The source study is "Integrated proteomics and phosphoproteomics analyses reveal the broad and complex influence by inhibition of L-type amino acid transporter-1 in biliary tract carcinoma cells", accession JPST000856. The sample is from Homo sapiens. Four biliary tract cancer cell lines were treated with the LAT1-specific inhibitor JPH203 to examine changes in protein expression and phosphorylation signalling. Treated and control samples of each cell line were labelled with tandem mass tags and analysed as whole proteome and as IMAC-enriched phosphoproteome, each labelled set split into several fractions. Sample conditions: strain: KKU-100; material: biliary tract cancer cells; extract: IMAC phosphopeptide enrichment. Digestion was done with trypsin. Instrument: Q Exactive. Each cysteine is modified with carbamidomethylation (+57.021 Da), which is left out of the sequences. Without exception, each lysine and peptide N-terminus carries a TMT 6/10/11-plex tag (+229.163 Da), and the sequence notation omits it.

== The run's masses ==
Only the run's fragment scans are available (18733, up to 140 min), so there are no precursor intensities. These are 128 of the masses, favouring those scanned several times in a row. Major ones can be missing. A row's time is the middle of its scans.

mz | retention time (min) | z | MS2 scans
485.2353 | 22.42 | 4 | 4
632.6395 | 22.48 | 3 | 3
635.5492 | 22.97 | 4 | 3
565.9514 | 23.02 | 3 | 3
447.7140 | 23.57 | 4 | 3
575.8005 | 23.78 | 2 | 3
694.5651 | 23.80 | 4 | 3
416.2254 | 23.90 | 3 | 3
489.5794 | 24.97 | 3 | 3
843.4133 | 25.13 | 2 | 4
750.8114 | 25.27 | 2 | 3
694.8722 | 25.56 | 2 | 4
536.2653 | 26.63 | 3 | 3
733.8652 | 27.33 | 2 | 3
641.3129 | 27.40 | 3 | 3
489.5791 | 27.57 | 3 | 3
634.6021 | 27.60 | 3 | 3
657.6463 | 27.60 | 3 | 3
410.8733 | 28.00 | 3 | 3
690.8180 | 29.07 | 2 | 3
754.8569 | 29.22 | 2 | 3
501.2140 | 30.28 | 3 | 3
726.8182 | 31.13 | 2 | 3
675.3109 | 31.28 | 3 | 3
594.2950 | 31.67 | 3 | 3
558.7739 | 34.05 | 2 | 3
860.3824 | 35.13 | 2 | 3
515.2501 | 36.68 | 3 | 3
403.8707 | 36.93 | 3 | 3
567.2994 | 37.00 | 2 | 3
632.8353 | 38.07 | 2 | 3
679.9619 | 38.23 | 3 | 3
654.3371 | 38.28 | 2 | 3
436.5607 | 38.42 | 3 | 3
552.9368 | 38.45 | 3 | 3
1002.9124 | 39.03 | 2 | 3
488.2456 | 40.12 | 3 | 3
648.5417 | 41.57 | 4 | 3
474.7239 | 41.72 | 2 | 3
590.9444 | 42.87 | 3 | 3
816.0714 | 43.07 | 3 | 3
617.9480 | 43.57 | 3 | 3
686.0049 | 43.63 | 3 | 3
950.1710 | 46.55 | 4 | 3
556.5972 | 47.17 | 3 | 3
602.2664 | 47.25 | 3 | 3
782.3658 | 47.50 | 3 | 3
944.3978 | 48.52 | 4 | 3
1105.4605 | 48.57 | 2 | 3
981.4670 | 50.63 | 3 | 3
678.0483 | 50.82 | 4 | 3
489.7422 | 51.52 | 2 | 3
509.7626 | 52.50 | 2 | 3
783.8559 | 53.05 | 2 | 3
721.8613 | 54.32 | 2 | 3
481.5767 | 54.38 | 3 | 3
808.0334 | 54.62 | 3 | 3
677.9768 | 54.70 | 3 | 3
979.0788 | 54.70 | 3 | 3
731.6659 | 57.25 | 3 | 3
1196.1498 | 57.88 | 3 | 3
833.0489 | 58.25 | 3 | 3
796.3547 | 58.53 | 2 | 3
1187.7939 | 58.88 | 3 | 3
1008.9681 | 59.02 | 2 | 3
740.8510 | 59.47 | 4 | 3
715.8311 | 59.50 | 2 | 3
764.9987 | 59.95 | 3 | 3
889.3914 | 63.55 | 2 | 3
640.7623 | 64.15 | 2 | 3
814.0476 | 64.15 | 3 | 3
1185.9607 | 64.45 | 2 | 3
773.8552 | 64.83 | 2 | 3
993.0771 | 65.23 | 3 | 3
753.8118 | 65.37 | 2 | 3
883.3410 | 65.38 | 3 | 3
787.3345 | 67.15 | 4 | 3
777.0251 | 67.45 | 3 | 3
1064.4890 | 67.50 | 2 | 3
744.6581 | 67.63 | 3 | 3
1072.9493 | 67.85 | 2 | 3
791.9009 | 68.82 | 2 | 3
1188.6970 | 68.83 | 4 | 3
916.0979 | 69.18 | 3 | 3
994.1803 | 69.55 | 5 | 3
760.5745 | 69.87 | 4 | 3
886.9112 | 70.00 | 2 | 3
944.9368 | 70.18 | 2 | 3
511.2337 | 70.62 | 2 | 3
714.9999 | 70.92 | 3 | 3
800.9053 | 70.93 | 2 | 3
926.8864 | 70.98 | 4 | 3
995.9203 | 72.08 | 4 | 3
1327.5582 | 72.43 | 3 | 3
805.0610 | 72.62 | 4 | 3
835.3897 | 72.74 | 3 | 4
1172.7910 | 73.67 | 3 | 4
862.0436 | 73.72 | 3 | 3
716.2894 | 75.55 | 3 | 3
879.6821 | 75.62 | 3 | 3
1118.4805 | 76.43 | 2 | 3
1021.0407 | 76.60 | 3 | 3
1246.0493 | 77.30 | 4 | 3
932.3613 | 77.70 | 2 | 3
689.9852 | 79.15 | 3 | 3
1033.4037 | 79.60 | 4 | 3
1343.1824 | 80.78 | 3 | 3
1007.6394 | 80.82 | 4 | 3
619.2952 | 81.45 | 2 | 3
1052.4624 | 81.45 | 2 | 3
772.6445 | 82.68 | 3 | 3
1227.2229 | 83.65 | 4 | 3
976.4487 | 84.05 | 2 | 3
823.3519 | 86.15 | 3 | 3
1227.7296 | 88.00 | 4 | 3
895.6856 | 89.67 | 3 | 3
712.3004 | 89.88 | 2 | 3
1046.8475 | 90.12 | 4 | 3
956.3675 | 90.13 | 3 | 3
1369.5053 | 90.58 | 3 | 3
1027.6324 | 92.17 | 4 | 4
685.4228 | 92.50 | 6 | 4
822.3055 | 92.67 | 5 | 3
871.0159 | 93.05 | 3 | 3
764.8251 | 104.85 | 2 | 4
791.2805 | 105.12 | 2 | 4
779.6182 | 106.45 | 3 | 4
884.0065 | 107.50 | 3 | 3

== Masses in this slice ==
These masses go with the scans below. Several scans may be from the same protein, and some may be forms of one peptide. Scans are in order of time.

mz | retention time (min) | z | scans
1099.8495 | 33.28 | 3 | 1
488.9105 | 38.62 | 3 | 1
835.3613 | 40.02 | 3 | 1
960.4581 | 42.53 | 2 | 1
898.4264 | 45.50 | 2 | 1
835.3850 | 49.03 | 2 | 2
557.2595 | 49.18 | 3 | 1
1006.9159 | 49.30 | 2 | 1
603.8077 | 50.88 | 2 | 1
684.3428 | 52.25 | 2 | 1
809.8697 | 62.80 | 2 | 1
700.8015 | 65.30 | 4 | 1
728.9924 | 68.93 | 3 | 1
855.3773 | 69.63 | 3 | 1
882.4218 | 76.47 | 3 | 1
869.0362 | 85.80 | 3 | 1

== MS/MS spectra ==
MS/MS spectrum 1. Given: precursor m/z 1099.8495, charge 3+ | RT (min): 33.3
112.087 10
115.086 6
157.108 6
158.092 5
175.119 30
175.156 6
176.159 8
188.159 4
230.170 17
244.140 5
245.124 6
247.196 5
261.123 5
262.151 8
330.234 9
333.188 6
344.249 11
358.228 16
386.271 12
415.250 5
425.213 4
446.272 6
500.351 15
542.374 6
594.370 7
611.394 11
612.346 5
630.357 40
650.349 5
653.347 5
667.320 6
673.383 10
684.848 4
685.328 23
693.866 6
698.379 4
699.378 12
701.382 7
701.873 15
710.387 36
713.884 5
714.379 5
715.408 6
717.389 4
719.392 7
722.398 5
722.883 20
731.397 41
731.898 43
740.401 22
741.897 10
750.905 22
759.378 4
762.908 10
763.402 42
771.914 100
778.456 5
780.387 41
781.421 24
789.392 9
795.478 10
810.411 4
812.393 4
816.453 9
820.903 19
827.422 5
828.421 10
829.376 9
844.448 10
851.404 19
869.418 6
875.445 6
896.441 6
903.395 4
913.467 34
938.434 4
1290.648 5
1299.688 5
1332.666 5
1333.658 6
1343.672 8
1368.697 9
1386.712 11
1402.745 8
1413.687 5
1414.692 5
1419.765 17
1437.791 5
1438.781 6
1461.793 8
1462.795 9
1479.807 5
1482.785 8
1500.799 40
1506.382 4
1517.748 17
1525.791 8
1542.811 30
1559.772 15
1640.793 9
Peaks accounted for:
175.119,y1 +R
262.151,y2 +S
1414.692,y13
386.271,b1 +R
157.108,y1-H2O
158.092,y1-NH3
244.140,y2-H2O
245.124,y2-NH3
112.087,immonium R-NH3
230.170,tag ion
Matches:
#1 RAS(ph)VENVDADTPSACVVEREASTHSGSR selected as M+1 25%

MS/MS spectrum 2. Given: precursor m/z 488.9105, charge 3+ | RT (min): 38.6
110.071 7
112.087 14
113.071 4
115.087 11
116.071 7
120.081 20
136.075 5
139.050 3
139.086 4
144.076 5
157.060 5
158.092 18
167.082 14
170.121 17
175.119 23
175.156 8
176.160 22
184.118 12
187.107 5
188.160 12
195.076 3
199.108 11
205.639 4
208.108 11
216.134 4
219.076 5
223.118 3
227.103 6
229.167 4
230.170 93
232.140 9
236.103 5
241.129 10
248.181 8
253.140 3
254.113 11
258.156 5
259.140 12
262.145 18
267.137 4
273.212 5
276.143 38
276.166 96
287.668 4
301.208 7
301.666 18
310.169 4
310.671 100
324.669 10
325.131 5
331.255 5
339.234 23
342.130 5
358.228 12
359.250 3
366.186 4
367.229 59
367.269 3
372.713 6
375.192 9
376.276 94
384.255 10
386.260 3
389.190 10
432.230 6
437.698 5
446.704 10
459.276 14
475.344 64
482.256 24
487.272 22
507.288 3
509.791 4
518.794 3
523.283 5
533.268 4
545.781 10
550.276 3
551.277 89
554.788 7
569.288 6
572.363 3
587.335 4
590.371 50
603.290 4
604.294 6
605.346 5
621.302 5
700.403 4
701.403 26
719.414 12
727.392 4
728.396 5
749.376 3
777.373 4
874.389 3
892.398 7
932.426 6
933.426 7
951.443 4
Peaks accounted for:
376.276,y1 +K
475.344,y2 +V
590.371,y3 +D
719.414,y4 +E
367.229,b1 +H
184.118,b1++
482.256,b2 +D
325.131,b3++ +S(ph)
359.250,y1-NH3
572.363,y3-H2O
701.403,y4-H2O
551.277,b3-H3PO4
276.143,b3-H3PO4++
324.669,b4-H3PO4++
777.373,b5-H3PO4
389.190,b5-H3PO4++
892.398,b6-H3PO4
446.704,b6-H3PO4++
339.234,a1
342.130,int PED
110.071,immonium H
230.170,tag ion
Matches:
#1 HDS(ph)PEDVK 99%
From: Stress-induced-phosphoprotein 1 (STIP1, P31948)

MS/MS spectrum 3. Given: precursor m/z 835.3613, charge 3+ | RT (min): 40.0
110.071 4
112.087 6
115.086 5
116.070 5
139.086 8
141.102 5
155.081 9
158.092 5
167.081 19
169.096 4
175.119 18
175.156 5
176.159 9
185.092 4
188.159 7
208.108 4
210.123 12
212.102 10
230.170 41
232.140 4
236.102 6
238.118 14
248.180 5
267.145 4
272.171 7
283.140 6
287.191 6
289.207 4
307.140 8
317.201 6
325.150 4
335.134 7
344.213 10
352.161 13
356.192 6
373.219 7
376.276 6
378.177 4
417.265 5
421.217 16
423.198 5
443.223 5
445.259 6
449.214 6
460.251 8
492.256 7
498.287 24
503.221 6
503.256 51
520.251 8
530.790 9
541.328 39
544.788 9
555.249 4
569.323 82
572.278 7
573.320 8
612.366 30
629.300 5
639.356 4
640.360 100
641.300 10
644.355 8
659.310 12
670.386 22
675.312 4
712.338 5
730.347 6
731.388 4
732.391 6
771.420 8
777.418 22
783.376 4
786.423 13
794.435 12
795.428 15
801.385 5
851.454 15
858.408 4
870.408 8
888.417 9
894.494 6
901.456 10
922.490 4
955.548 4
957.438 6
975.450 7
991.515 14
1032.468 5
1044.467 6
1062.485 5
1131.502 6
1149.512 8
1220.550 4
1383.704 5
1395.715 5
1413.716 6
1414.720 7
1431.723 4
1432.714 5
Peaks accounted for:
175.119,y1 +R
232.140,y2 +G
503.256,y5 +PSS
287.191,b1 +G
344.213,b2 +G
498.287,b4 +PG
569.323,b5 +A
640.360,b6 +A
794.435,b8 +PG
851.454,b9 +G
922.490,b10 +A
158.092,y1-NH3
572.278,y6-H3PO4
659.310,y7-H3PO4
730.347,y8-H3PO4
801.385,y9-H3PO4
888.417,y10-H3PO4
975.450,y11-H3PO4
1062.485,y12-H3PO4
1149.512,y13-H3PO4
1220.550,y14-H3PO4
991.515,b11-H3PO4
541.328,a5
612.366,a6
894.494,a10
212.102,int GPG
283.140,int GPGA
112.087,immonium R-NH3
230.170,tag ion
Matches:
#1 GGPGAAPGGAS(ph)PASSSSAASS(ph)PSSGR 95%
From: Krueppel-like factor 16 (KLF16, Q9BXK1)

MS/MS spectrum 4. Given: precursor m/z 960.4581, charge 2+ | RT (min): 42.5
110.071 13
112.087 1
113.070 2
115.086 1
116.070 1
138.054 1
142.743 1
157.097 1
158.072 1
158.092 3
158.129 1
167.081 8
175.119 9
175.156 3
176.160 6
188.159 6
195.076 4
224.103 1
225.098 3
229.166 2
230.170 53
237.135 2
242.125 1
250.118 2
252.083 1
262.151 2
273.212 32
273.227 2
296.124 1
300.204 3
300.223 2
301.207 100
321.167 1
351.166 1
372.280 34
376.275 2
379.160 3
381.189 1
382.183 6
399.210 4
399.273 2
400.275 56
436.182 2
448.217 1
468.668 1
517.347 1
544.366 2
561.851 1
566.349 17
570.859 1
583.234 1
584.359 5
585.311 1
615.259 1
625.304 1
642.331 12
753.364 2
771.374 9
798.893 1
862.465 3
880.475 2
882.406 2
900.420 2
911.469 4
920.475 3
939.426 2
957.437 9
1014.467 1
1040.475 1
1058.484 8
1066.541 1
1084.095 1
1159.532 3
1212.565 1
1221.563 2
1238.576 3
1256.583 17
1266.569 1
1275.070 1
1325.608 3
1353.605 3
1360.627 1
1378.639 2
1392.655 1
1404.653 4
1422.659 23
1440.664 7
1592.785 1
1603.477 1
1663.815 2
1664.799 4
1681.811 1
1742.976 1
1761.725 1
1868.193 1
Peaks accounted for:
175.119,y1 +R
262.151,y2 +S
399.210,y3 +H
585.311,y5 +SV
642.331,y6 +G
771.374,y7 +E
900.420,y8 +E
957.437,y9 +G
1058.484,y10 +T
1159.532,y11 +T
1256.583,y12 +P
301.207,b1 +A
400.275,b2 +V
158.092,y1-NH3
382.183,y3-NH3
625.304,y6-NH3
753.364,y7-H2O
882.406,y8-H2O
939.426,y9-H2O
1040.475,y10-H2O
1238.576,y12-H2O
1325.608,y13-H3PO4
566.349,b4-H3PO4
273.212,a1
372.280,a2
911.469,precursor-H3PO4++
225.098,int HS
237.135,int VH
381.189,int GSVH
615.259,int PTTGEE
110.071,immonium H
112.087,immonium R-NH3
230.170,tag ion
Matches:
#1 AVPS(ph)PTTGEEGSVHSR 98%
From: NHS-like protein 1 (NHSL1, Q5SYE7)

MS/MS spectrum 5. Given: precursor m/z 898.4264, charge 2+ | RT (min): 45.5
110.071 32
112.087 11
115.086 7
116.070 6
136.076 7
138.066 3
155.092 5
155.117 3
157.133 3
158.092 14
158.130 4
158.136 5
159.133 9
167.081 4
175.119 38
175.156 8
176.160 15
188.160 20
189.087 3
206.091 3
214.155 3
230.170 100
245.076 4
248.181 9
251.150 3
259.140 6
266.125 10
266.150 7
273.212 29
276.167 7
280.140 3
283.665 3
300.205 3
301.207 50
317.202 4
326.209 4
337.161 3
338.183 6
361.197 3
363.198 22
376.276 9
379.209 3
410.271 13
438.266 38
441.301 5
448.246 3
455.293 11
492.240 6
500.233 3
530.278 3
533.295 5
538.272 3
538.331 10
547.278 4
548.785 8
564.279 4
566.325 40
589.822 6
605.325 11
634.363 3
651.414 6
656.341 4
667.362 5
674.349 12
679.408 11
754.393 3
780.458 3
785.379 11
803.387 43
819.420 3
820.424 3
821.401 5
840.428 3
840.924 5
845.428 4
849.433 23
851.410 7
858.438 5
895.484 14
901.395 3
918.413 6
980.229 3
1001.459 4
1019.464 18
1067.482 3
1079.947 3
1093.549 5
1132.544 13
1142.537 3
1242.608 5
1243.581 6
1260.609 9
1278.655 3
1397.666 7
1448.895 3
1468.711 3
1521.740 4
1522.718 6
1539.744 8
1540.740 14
Peaks accounted for:
175.119,y1 +R
276.167,y2 +T
363.198,y3 +S
492.240,y4 +E
605.325,y5 +L
301.207,b1 +A
438.266,b2 +H
566.325,b3 +Q
679.408,b4 +I
780.458,b5 +T
895.484,b6 +D
448.246,b6++
158.092,y1-NH3
259.140,y2-NH3
674.349,y6-H3PO4
803.387,y7-H3PO4
918.413,y8-H3PO4
1019.464,y9-H3PO4
1132.544,y10-H3PO4
1260.609,y11-H3PO4
1397.666,y12-H3PO4
1093.549,b8-H3PO4
547.278,b8-H3PO4++
273.212,a1
410.271,a2
538.331,a3
651.414,a4
849.433,precursor-H3PO4++
189.087,int ST
245.076,int DE
266.125,int HQ
379.209,int HQI
110.071,immonium H
112.087,immonium R-NH3
230.170,tag ion
Matches:
#1 AHQITDES(ph)LESTR 99%
From: Synaptosomal-associated protein 23 (SNAP23, O00161)

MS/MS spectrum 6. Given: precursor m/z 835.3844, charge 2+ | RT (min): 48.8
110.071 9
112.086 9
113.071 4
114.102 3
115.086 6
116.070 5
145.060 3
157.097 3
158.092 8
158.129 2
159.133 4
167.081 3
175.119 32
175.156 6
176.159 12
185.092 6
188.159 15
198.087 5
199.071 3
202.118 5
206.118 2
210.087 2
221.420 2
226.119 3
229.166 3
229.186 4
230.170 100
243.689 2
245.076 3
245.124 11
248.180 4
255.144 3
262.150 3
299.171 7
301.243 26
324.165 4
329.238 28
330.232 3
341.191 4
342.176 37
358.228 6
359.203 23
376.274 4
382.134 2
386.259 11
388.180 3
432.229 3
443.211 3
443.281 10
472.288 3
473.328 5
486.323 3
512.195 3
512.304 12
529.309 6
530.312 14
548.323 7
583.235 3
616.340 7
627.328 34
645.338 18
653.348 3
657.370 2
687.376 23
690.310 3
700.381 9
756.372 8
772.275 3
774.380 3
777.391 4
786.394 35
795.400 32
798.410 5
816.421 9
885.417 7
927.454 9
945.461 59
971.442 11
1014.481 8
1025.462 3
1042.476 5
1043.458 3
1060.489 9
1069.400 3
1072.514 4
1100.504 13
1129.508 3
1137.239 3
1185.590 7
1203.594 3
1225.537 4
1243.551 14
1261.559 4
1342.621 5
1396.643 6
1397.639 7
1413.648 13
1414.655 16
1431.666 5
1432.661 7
Peaks accounted for:
175.119,y1 +R
262.150,y2 +S
359.203,y3 +P
472.288,y4 +I
529.309,y5 +G
616.340,y6 +S
687.376,y7 +A
816.421,y8 +E
945.461,y9 +E
1060.489,y10 +D
329.238,b1 +V
386.259,b2 +G
443.281,b3 +G
158.092,y1-NH3
245.124,y2-NH3
341.191,y3-H2O
342.176,y3-NH3
798.410,y8-H2O
927.454,y9-H2O
1042.476,y10-H2O
1043.458,y10-NH3
1129.508,y11-H3PO4
1243.551,y13-H3PO4
512.304,b4-H3PO4
627.328,b5-H3PO4
756.372,b6-H3PO4
885.417,b7-H3PO4
1100.504,b10-H3PO4
301.243,a1
786.394,precursor-H3PO4++
145.060,int SG
157.097,int PS-CO
167.081,int PS-H2O
185.092,int PS
245.076,int DE
112.086,immonium R-NH3
230.170,tag ion
Matches:
#1 VGGS(ph)DEEASGIPSR 99%
From: Suppressor of SWI4 1 homolog (PPAN, Q9NQ55)

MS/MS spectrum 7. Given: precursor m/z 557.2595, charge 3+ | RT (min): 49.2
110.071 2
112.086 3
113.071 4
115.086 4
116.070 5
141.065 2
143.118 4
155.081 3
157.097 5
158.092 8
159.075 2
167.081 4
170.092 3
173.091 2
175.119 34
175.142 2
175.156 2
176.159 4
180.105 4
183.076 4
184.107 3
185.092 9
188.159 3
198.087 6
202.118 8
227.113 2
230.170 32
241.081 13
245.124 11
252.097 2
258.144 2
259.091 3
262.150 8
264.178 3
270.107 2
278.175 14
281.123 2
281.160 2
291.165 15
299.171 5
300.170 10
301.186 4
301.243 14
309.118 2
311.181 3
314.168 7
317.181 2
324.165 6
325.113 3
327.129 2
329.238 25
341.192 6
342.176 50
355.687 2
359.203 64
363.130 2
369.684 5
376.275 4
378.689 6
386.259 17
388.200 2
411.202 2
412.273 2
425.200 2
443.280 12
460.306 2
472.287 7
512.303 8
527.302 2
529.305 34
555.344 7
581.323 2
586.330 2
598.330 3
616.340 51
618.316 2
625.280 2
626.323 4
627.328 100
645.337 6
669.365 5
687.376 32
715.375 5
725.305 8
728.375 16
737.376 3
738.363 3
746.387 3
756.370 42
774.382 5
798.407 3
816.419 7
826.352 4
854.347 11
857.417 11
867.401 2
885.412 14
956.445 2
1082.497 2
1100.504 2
Same neutral mass as scan 6, in a different charge state and at about the same time. Recurring here: scan 6's y1, y2, y3, y4, y5, y6, y7 and y8.
Peaks accounted for:
175.119,y1 +R
262.150,y2 +S
359.203,y3 +P
180.105,y3++
472.287,y4 +I
529.305,y5 +G
616.340,y6 +S
687.376,y7 +A
816.419,y8 +E
329.238,b1 +V
386.259,b2 +G
443.280,b3 +G
725.305,b5 +S(ph)D
854.347,b6 +E
158.092,y1-NH3
245.124,y2-NH3
341.192,y3-H2O
342.176,y3-NH3
598.330,y6-H2O
669.365,y7-H2O
798.407,y8-H2O
512.303,b4-H3PO4
627.328,b5-H3PO4
756.370,b6-H3PO4
885.412,b7-H3PO4
956.445,b8-H3PO4
1100.504,b10-H3PO4
301.243,a1
826.352,a6
141.065,int AS-H2O
157.097,int PS-CO
159.075,int AS
167.081,int PS-H2O
185.092,int PS
241.081,int EE-H2O
258.144,int SGI
259.091,int EE
112.086,immonium R-NH3
230.170,tag ion
Matches:
#1 VGGS(ph)DEEASGIPSR 99%
From: Suppressor of SWI4 1 homolog (PPAN, Q9NQ55)

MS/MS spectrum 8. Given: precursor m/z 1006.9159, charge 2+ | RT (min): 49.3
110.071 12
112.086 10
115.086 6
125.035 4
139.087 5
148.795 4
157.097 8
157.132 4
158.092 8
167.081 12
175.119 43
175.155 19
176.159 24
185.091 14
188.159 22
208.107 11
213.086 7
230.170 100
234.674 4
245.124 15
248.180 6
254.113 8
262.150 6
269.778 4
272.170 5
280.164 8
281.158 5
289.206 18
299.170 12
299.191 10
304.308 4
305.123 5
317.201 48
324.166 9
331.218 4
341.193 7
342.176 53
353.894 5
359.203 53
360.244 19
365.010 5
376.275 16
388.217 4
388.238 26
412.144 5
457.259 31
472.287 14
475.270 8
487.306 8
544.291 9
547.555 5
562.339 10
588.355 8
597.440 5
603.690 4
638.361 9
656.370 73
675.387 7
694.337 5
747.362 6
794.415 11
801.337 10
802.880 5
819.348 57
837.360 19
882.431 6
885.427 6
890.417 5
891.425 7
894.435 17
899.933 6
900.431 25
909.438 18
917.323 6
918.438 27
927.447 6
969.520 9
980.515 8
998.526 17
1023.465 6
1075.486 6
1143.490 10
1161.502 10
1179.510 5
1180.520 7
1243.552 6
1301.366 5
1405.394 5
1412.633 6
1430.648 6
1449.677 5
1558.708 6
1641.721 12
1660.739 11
Peaks accounted for:
175.119,y1 +R
262.150,y2 +S
359.203,y3 +P
472.287,y4 +L
656.370,y6 +PS
317.201,b1 +S
388.238,b2 +A
475.270,b3 +S
917.323,b6 +S(ph)CD
158.092,y1-NH3
245.124,y2-NH3
341.193,y3-H2O
342.176,y3-NH3
638.361,y6-H2O
998.526,y10-H3PO4
457.259,b3-H2O
544.291,b4-H3PO4
819.348,b6-H3PO4
289.206,a1
360.244,a2
157.097,int PS-CO
167.081,int PS-H2O
185.091,int PS
112.086,immonium R-NH3
230.170,tag ion
Matches:
#1 SASS(ph)CDVSSS(ph)PSLPSR 55%
#2 SASS(ph)CDVS(ph)SSPSLPSR 15%
#3 SASS(ph)CDVSS(ph)SPSLPSR 10%
#4 SAS(ph)SCDVSSS(ph)PSLPSR 5%
Too few site-determining ions to place the modification firmly.
From: GATOR1 complex protein DEPDC5 (DEPDC5, O75140)

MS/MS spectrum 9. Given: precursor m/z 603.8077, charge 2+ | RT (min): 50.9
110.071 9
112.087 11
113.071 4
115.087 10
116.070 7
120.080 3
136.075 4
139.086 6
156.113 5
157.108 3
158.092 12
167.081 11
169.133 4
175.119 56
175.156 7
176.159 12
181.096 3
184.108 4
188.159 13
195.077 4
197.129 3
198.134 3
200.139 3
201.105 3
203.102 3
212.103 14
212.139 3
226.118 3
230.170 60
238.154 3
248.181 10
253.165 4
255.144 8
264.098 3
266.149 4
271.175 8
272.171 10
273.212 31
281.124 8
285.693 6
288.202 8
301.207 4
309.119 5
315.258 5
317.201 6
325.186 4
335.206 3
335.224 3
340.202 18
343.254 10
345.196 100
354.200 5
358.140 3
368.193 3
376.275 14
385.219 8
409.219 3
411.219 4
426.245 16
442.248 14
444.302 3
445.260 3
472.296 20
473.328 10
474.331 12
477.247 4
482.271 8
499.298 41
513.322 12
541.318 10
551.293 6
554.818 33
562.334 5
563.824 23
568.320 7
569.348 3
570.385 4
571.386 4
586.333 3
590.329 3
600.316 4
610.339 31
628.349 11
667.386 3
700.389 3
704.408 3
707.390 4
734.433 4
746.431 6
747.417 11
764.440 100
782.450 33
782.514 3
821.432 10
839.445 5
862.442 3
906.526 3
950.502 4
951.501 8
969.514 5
Peaks accounted for:
175.119,y1 +R
288.202,y2 +L
499.298,y4 +PN
345.196,b1 +D
442.248,b2 +P
541.318,b3 +V
157.108,y1-H2O
158.092,y1-NH3
271.175,y2-NH3
385.219,y3-NH3
482.271,y4-NH3
568.320,y5-H3PO4
667.386,y6-H3PO4
764.440,y7-H3PO4
610.339,b4-H3PO4
707.390,b5-H3PO4
821.432,b6-H3PO4
317.201,a1
513.322,a3
554.818,precursor-H3PO4++
169.133,int PV-CO
184.108,int PN-CO
197.129,int PV
212.103,int PN
325.186,int PNL
112.087,immonium R-NH3
230.170,tag ion
Matches:
#1 DPVS(ph)PNLR 99%
From: Isoform 2 of Polycomb protein EED (EED, O75530-2)

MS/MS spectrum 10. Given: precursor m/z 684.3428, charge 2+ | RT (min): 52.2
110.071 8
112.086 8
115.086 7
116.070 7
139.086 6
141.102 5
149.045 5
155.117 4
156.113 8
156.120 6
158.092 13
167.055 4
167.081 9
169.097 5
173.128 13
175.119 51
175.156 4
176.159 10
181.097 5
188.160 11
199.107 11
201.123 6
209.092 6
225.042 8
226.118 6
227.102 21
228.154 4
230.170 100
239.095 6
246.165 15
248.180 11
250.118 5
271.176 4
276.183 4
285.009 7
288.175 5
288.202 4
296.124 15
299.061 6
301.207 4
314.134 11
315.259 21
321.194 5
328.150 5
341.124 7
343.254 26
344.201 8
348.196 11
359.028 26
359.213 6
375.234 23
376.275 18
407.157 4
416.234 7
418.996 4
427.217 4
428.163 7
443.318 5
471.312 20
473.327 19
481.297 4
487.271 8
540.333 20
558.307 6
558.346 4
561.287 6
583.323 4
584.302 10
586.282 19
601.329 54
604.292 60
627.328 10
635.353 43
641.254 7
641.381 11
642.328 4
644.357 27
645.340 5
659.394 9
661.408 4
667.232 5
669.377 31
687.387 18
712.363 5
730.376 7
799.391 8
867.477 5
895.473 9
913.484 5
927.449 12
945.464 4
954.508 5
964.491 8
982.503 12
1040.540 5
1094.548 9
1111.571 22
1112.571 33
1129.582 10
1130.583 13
Peaks accounted for:
175.119,y1 +R
288.202,y2 +I
375.234,y3 +S
601.329,y5 +PE
730.376,y6 +E
343.254,b1 +L
471.312,b2 +Q
158.092,y1-NH3
271.176,y2-NH3
583.323,y5-H2O
584.302,y5-NH3
712.363,y6-H2O
799.391,y7-H3PO4
927.449,y8-H3PO4
540.333,b3-H3PO4
669.377,b4-H3PO4
895.473,b6-H3PO4
982.503,b7-H3PO4
315.259,a1
443.318,a2
635.353,precursor-H3PO4++
296.124,int PES-H2O
314.134,int PES
427.217,int PESI
112.086,immonium R-NH3
230.170,tag ion
Matches:
#1 LQS(ph)EPESIR 99%
From: Clathrin light chain A (CLTA, P09496)

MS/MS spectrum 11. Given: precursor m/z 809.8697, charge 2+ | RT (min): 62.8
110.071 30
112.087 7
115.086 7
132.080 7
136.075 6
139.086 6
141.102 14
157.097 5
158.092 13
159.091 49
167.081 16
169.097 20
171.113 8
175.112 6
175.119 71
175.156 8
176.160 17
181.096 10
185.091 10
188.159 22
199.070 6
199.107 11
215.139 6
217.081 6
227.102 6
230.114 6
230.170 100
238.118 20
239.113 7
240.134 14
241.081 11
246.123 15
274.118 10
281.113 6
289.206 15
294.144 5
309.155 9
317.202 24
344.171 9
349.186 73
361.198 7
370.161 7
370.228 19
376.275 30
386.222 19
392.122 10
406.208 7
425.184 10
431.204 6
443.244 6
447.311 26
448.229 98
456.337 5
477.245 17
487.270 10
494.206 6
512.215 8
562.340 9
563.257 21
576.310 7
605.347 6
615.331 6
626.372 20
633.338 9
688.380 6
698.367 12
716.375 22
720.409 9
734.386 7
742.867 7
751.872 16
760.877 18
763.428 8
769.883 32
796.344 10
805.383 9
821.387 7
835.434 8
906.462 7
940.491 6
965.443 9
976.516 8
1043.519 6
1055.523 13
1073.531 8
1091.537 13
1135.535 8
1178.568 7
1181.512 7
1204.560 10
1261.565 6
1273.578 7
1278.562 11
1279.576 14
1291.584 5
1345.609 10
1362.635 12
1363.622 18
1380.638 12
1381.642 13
Peaks accounted for:
175.119,y1 +R
361.198,y2 +W
448.229,y3 +S
563.257,y4 +D
805.383,y6 +LE
1135.535,y9 +TQT
317.202,b1 +S
158.092,y1-NH3
344.171,y2-NH3
431.204,y3-NH3
1204.560,y10-H3PO4
386.222,b2-H3PO4
487.270,b3-H3PO4
615.331,b4-H3PO4
716.375,b5-H3PO4
796.344,b5-H2O
1073.531,b8-H3PO4
289.206,a1
760.877,precursor-H3PO4++
112.087,immonium R-NH3
159.091,immonium W
230.170,tag ion
Matches:
#1 SS(ph)TQTLEDSWR 85%
#2 SSTQT(ph)LEDSWR 10%
Too few site-determining ions to place the modification firmly.
From: Isoform 2 of Protein KIBRA (WWC1, Q8IX03-2) (or a close relative)

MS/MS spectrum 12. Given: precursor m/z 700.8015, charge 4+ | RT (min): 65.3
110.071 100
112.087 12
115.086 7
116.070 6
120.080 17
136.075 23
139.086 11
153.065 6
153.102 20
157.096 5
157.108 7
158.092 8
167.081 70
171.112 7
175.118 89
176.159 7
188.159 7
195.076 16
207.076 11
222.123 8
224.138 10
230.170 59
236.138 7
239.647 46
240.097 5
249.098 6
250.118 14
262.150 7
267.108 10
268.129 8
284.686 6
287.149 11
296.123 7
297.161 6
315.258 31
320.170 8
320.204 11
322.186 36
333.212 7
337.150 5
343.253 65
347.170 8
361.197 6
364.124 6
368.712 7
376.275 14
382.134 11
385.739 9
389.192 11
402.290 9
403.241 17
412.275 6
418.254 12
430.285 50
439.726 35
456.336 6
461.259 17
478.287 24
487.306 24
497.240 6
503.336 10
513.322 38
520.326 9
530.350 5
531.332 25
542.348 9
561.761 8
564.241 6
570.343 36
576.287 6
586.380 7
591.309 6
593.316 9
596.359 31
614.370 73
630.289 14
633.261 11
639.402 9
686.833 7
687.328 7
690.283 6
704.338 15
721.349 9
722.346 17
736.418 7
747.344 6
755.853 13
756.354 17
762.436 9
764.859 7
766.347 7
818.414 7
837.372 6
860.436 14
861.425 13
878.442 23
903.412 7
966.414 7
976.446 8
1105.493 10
Peaks accounted for:
175.118,y1 +R
478.287,y3 +FR
239.647,y3++
593.316,y4 +D
297.161,y4++
878.442,y7 +GVE
439.726,y7++
497.240,y8++ +D
561.761,y9++ +E
630.289,y10++ +H
686.833,y11++ +L
343.253,b1 +L
430.285,b2 +S
531.332,b3 +T
157.108,y1-H2O
158.092,y1-NH3
461.259,y3-NH3
576.287,y4-NH3
860.436,y7-H2O
861.425,y7-NH3
976.446,y8-NH3
1105.493,y9-NH3
721.349,y12-H3PO4++
764.859,y13-H3PO4++
412.275,b2-H2O
513.322,b3-H2O
614.370,b4-H3PO4
315.258,a1
402.290,a2
503.336,a3
157.096,int GV
249.098,int HE-H2O
267.108,int HE
364.124,int HED-H2O
382.134,int HED
110.071,immonium H
112.087,immonium R-NH3
120.080,immonium F
230.170,tag ion
Matches:
#1 LSTT(ph)PS(ph)PTSS(ph)LHEDGVEDFRR 50%
#2 LSTT(ph)PS(ph)PTS(ph)SLHEDGVEDFRR 25%
#3 LSTT(ph)PSPT(ph)SS(ph)LHEDGVEDFRR 5%
Too few site-determining ions to place the modification firmly.
From: TOX high mobility group box family member 4 (TOX4, O94842), if the peptide is right

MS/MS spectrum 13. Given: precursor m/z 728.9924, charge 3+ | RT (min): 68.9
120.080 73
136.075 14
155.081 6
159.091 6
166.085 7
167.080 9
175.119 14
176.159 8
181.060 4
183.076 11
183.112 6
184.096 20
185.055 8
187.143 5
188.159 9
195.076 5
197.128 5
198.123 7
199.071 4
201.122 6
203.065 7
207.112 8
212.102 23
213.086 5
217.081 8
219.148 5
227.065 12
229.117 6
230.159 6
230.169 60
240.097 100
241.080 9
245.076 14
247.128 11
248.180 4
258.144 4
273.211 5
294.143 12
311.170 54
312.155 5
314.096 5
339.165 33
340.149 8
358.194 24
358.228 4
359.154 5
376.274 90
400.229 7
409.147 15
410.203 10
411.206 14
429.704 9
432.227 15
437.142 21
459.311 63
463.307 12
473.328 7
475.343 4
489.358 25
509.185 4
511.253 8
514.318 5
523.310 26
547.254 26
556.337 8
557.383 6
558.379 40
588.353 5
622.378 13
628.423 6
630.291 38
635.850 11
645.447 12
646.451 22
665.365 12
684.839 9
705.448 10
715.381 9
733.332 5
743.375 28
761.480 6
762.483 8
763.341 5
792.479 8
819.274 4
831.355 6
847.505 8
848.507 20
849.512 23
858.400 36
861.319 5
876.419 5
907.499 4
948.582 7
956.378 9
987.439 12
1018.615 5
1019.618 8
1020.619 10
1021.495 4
Peaks accounted for:
376.274,y1 +K
523.310,y2 +M(ox)
622.378,y3 +V
432.227,b2 +SD
547.254,b3 +D
956.378,b6 +T(ph)LD
459.311,y2-CH4SO
558.379,y3-CH4SO
705.448,y4-CH4SO
792.479,y5-CH4SO
907.499,y6-CH4SO
630.291,b4-H3PO4
743.375,b5-H3PO4
858.400,b6-H3PO4
987.439,b7-H3PO4
120.080,immonium F
230.169,tag ion
Matches:
#1 SDDT(ph)LDEEDSFVM(ox)K 99%
From: Death-associated protein kinase 1 (DAPK1, P53355)

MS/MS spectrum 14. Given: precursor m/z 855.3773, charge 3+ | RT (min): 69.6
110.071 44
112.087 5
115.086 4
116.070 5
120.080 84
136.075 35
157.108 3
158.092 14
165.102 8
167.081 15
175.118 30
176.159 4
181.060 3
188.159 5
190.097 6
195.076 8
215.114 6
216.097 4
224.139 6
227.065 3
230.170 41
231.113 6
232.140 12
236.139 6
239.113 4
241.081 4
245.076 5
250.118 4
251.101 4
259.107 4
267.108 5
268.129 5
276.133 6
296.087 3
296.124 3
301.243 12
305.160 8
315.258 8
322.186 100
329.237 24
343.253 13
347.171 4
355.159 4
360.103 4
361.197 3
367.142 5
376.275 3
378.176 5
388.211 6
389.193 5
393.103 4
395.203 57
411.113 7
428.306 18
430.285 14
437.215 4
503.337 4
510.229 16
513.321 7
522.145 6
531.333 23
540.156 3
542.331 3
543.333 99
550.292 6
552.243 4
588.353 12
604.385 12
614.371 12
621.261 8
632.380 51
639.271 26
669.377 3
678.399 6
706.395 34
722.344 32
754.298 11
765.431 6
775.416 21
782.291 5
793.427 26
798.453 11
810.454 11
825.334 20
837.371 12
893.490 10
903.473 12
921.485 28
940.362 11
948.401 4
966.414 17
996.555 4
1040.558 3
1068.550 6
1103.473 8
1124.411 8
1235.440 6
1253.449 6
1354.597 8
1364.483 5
Peaks accounted for:
175.118,y1 +R
322.186,y2 +F
437.215,y3 +D
722.344,y6 +GVE
837.371,y7 +D
966.414,y8 +E
1103.473,y9 +H
552.243,y9++
343.253,b1 +L
430.285,b2 +S
531.333,b3 +T
632.380,b4 +T
157.108,y1-H2O
158.092,y1-NH3
305.160,y2-NH3
948.401,y8-H2O
513.321,b3-H2O
614.371,b4-H2O
798.453,b6-H3PO4
996.555,b8-H3PO4
315.258,a1
503.337,a3
604.385,a4
110.071,immonium H
112.087,immonium R-NH3
120.080,immonium F
230.170,tag ion
Matches:
#1 LSTTPS(ph)PTSS(ph)LHEDGVEDFR 45%
#2 LSTTPS(ph)PTS(ph)SLHEDGVEDFR 30%
#3 LSTTPSPTS(ph)S(ph)LHEDGVEDFR 10%
#4 LSTTPSPT(ph)SS(ph)LHEDGVEDFR 5%
Too few site-determining ions to place the modification firmly.
From: TOX high mobility group box family member 4 (TOX4, O94842)

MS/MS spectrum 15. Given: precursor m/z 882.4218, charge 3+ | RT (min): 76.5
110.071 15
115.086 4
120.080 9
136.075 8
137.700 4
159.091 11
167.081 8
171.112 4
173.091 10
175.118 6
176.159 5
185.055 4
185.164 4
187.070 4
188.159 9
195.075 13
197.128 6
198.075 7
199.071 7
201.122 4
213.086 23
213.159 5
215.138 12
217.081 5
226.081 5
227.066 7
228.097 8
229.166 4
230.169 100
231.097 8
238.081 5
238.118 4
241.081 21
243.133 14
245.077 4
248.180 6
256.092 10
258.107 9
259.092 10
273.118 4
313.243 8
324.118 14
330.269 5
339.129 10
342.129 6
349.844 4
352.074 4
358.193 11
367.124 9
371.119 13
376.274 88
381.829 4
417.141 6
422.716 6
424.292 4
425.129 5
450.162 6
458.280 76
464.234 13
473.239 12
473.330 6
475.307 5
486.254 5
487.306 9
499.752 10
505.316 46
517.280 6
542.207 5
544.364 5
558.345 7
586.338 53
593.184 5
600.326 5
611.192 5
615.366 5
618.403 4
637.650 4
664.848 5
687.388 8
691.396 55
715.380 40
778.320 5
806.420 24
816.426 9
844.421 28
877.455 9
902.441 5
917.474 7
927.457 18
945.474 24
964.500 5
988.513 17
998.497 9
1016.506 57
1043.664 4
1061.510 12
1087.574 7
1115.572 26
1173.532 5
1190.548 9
Peaks accounted for:
175.118,y1 +R
586.338,b4
715.380,b5 +Q(deam)
844.421,b6 +E
945.474,b7 +T
927.457,b7-H2O
487.306,a3
558.345,a4
687.388,a5
816.426,a6
917.474,a7
120.080,immonium F
159.091,immonium W
230.169,tag ion
Matches:
#1 VGEAQ(deam)ETTEEFNREMFWRR 75%
From: Cyclin-D1-binding protein 1 (CCNDBP1, O95273), if the peptide is right

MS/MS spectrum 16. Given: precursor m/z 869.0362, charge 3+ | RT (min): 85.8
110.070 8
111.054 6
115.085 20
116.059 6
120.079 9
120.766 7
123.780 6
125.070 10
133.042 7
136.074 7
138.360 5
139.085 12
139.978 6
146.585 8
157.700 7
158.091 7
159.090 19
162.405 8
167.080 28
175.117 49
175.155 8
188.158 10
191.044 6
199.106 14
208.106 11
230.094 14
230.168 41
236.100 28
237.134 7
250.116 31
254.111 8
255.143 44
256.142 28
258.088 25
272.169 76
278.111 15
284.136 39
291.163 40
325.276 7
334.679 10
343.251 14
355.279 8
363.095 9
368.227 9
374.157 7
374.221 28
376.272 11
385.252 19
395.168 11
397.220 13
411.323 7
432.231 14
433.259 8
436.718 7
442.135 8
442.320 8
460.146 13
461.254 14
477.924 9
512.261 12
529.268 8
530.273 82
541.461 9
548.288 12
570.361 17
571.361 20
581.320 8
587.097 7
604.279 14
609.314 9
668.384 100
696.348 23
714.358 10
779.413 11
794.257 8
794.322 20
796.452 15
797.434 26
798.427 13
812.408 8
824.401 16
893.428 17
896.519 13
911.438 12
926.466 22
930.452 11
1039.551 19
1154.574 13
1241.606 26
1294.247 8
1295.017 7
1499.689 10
Peaks accounted for:
175.117,y1 +R
272.169,y2 +P
385.252,y3 +L
668.384,y5 +PW
926.466,y7 +EE
1039.551,y8 +L
1154.574,y9 +D
1241.606,y10 +S
374.221,b2 +SG
461.254,b3 +S
158.091,y1-NH3
255.143,y2-NH3
368.227,y3-NH3
779.413,y6-H2O
530.273,b4-H3PO4
714.358,b6-H3PO4
794.322,b6-H2O
433.259,a3
363.095,int CSD
397.220,int PWL
460.146,int PCSD
133.042,immonium C(cam)
159.090,immonium W
230.168,tag ion
Matches:
#1 SGSS(ph)PSQS(ph)PCSDLEEPWLPR 50%
#2 SGSSPS(ph)QS(ph)PCSDLEEPWLPR 45%
Too few site-determining ions to place the modification firmly.
From: NHS-like protein 1 (NHSL1, Q5SYE7)

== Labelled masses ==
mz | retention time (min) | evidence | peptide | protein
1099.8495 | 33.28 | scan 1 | RAS(ph)VENVDADTPSACVVEREASTHSGSR selected as M+1 (only a guess) | -
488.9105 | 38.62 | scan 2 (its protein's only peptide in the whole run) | HDS(ph)PEDVK | STIP1 (rests on one peptide)
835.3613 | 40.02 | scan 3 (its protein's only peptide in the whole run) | GGPGAAPGGAS(ph)PASSSSAASS(ph)PSSGR | KLF16 (rests on one peptide)
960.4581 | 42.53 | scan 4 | AVPS(ph)PTTGEEGSVHSR | NHSL1
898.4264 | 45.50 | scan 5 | AHQITDES(ph)LESTR | SNAP23
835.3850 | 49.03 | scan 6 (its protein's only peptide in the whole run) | VGGS(ph)DEEASGIPSR | PPAN (rests on one peptide)
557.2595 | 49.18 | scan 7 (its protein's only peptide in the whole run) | VGGS(ph)DEEASGIPSR | PPAN (rests on one peptide)
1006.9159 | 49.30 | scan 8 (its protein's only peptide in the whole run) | SASS(ph)CDVSSS(ph)PSLPSR (site uncertain) | DEPDC5 (rests on one peptide)
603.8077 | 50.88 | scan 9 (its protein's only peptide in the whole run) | DPVS(ph)PNLR | EED (rests on one peptide)
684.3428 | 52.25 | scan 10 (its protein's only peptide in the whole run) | LQS(ph)EPESIR | CLTA (rests on one peptide)
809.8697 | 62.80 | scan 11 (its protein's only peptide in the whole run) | SS(ph)TQTLEDSWR (site uncertain) | WWC1 (or a close relative) (rests on one peptide)
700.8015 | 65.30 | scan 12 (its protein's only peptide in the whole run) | LSTT(ph)PS(ph)PTSS(ph)LHEDGVEDFRR (only a guess) | TOX4, if the peptide is right (rests on one peptide)
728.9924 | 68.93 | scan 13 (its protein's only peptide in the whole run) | SDDT(ph)LDEEDSFVM(ox)K | DAPK1 (rests on one peptide)
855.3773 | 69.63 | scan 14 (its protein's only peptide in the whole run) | LSTTPS(ph)PTSS(ph)LHEDGVEDFR (site uncertain) | TOX4 (rests on one peptide)
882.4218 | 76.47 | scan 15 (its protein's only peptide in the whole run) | VGEAQ(deam)ETTEEFNREMFWRR (uncertain) | CCNDBP1, if the peptide is right (rests on one peptide)
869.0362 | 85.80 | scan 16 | SGSS(ph)PSQS(ph)PCSDLEEPWLPR (site uncertain) | NHSL1

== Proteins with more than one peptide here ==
- Scans 4 and 16: 2 peptides of NHS-like protein 1 (NHSL1, Q5SYE7). These scans cover residues 720-739 and 1230-1245 of its 1610 residues.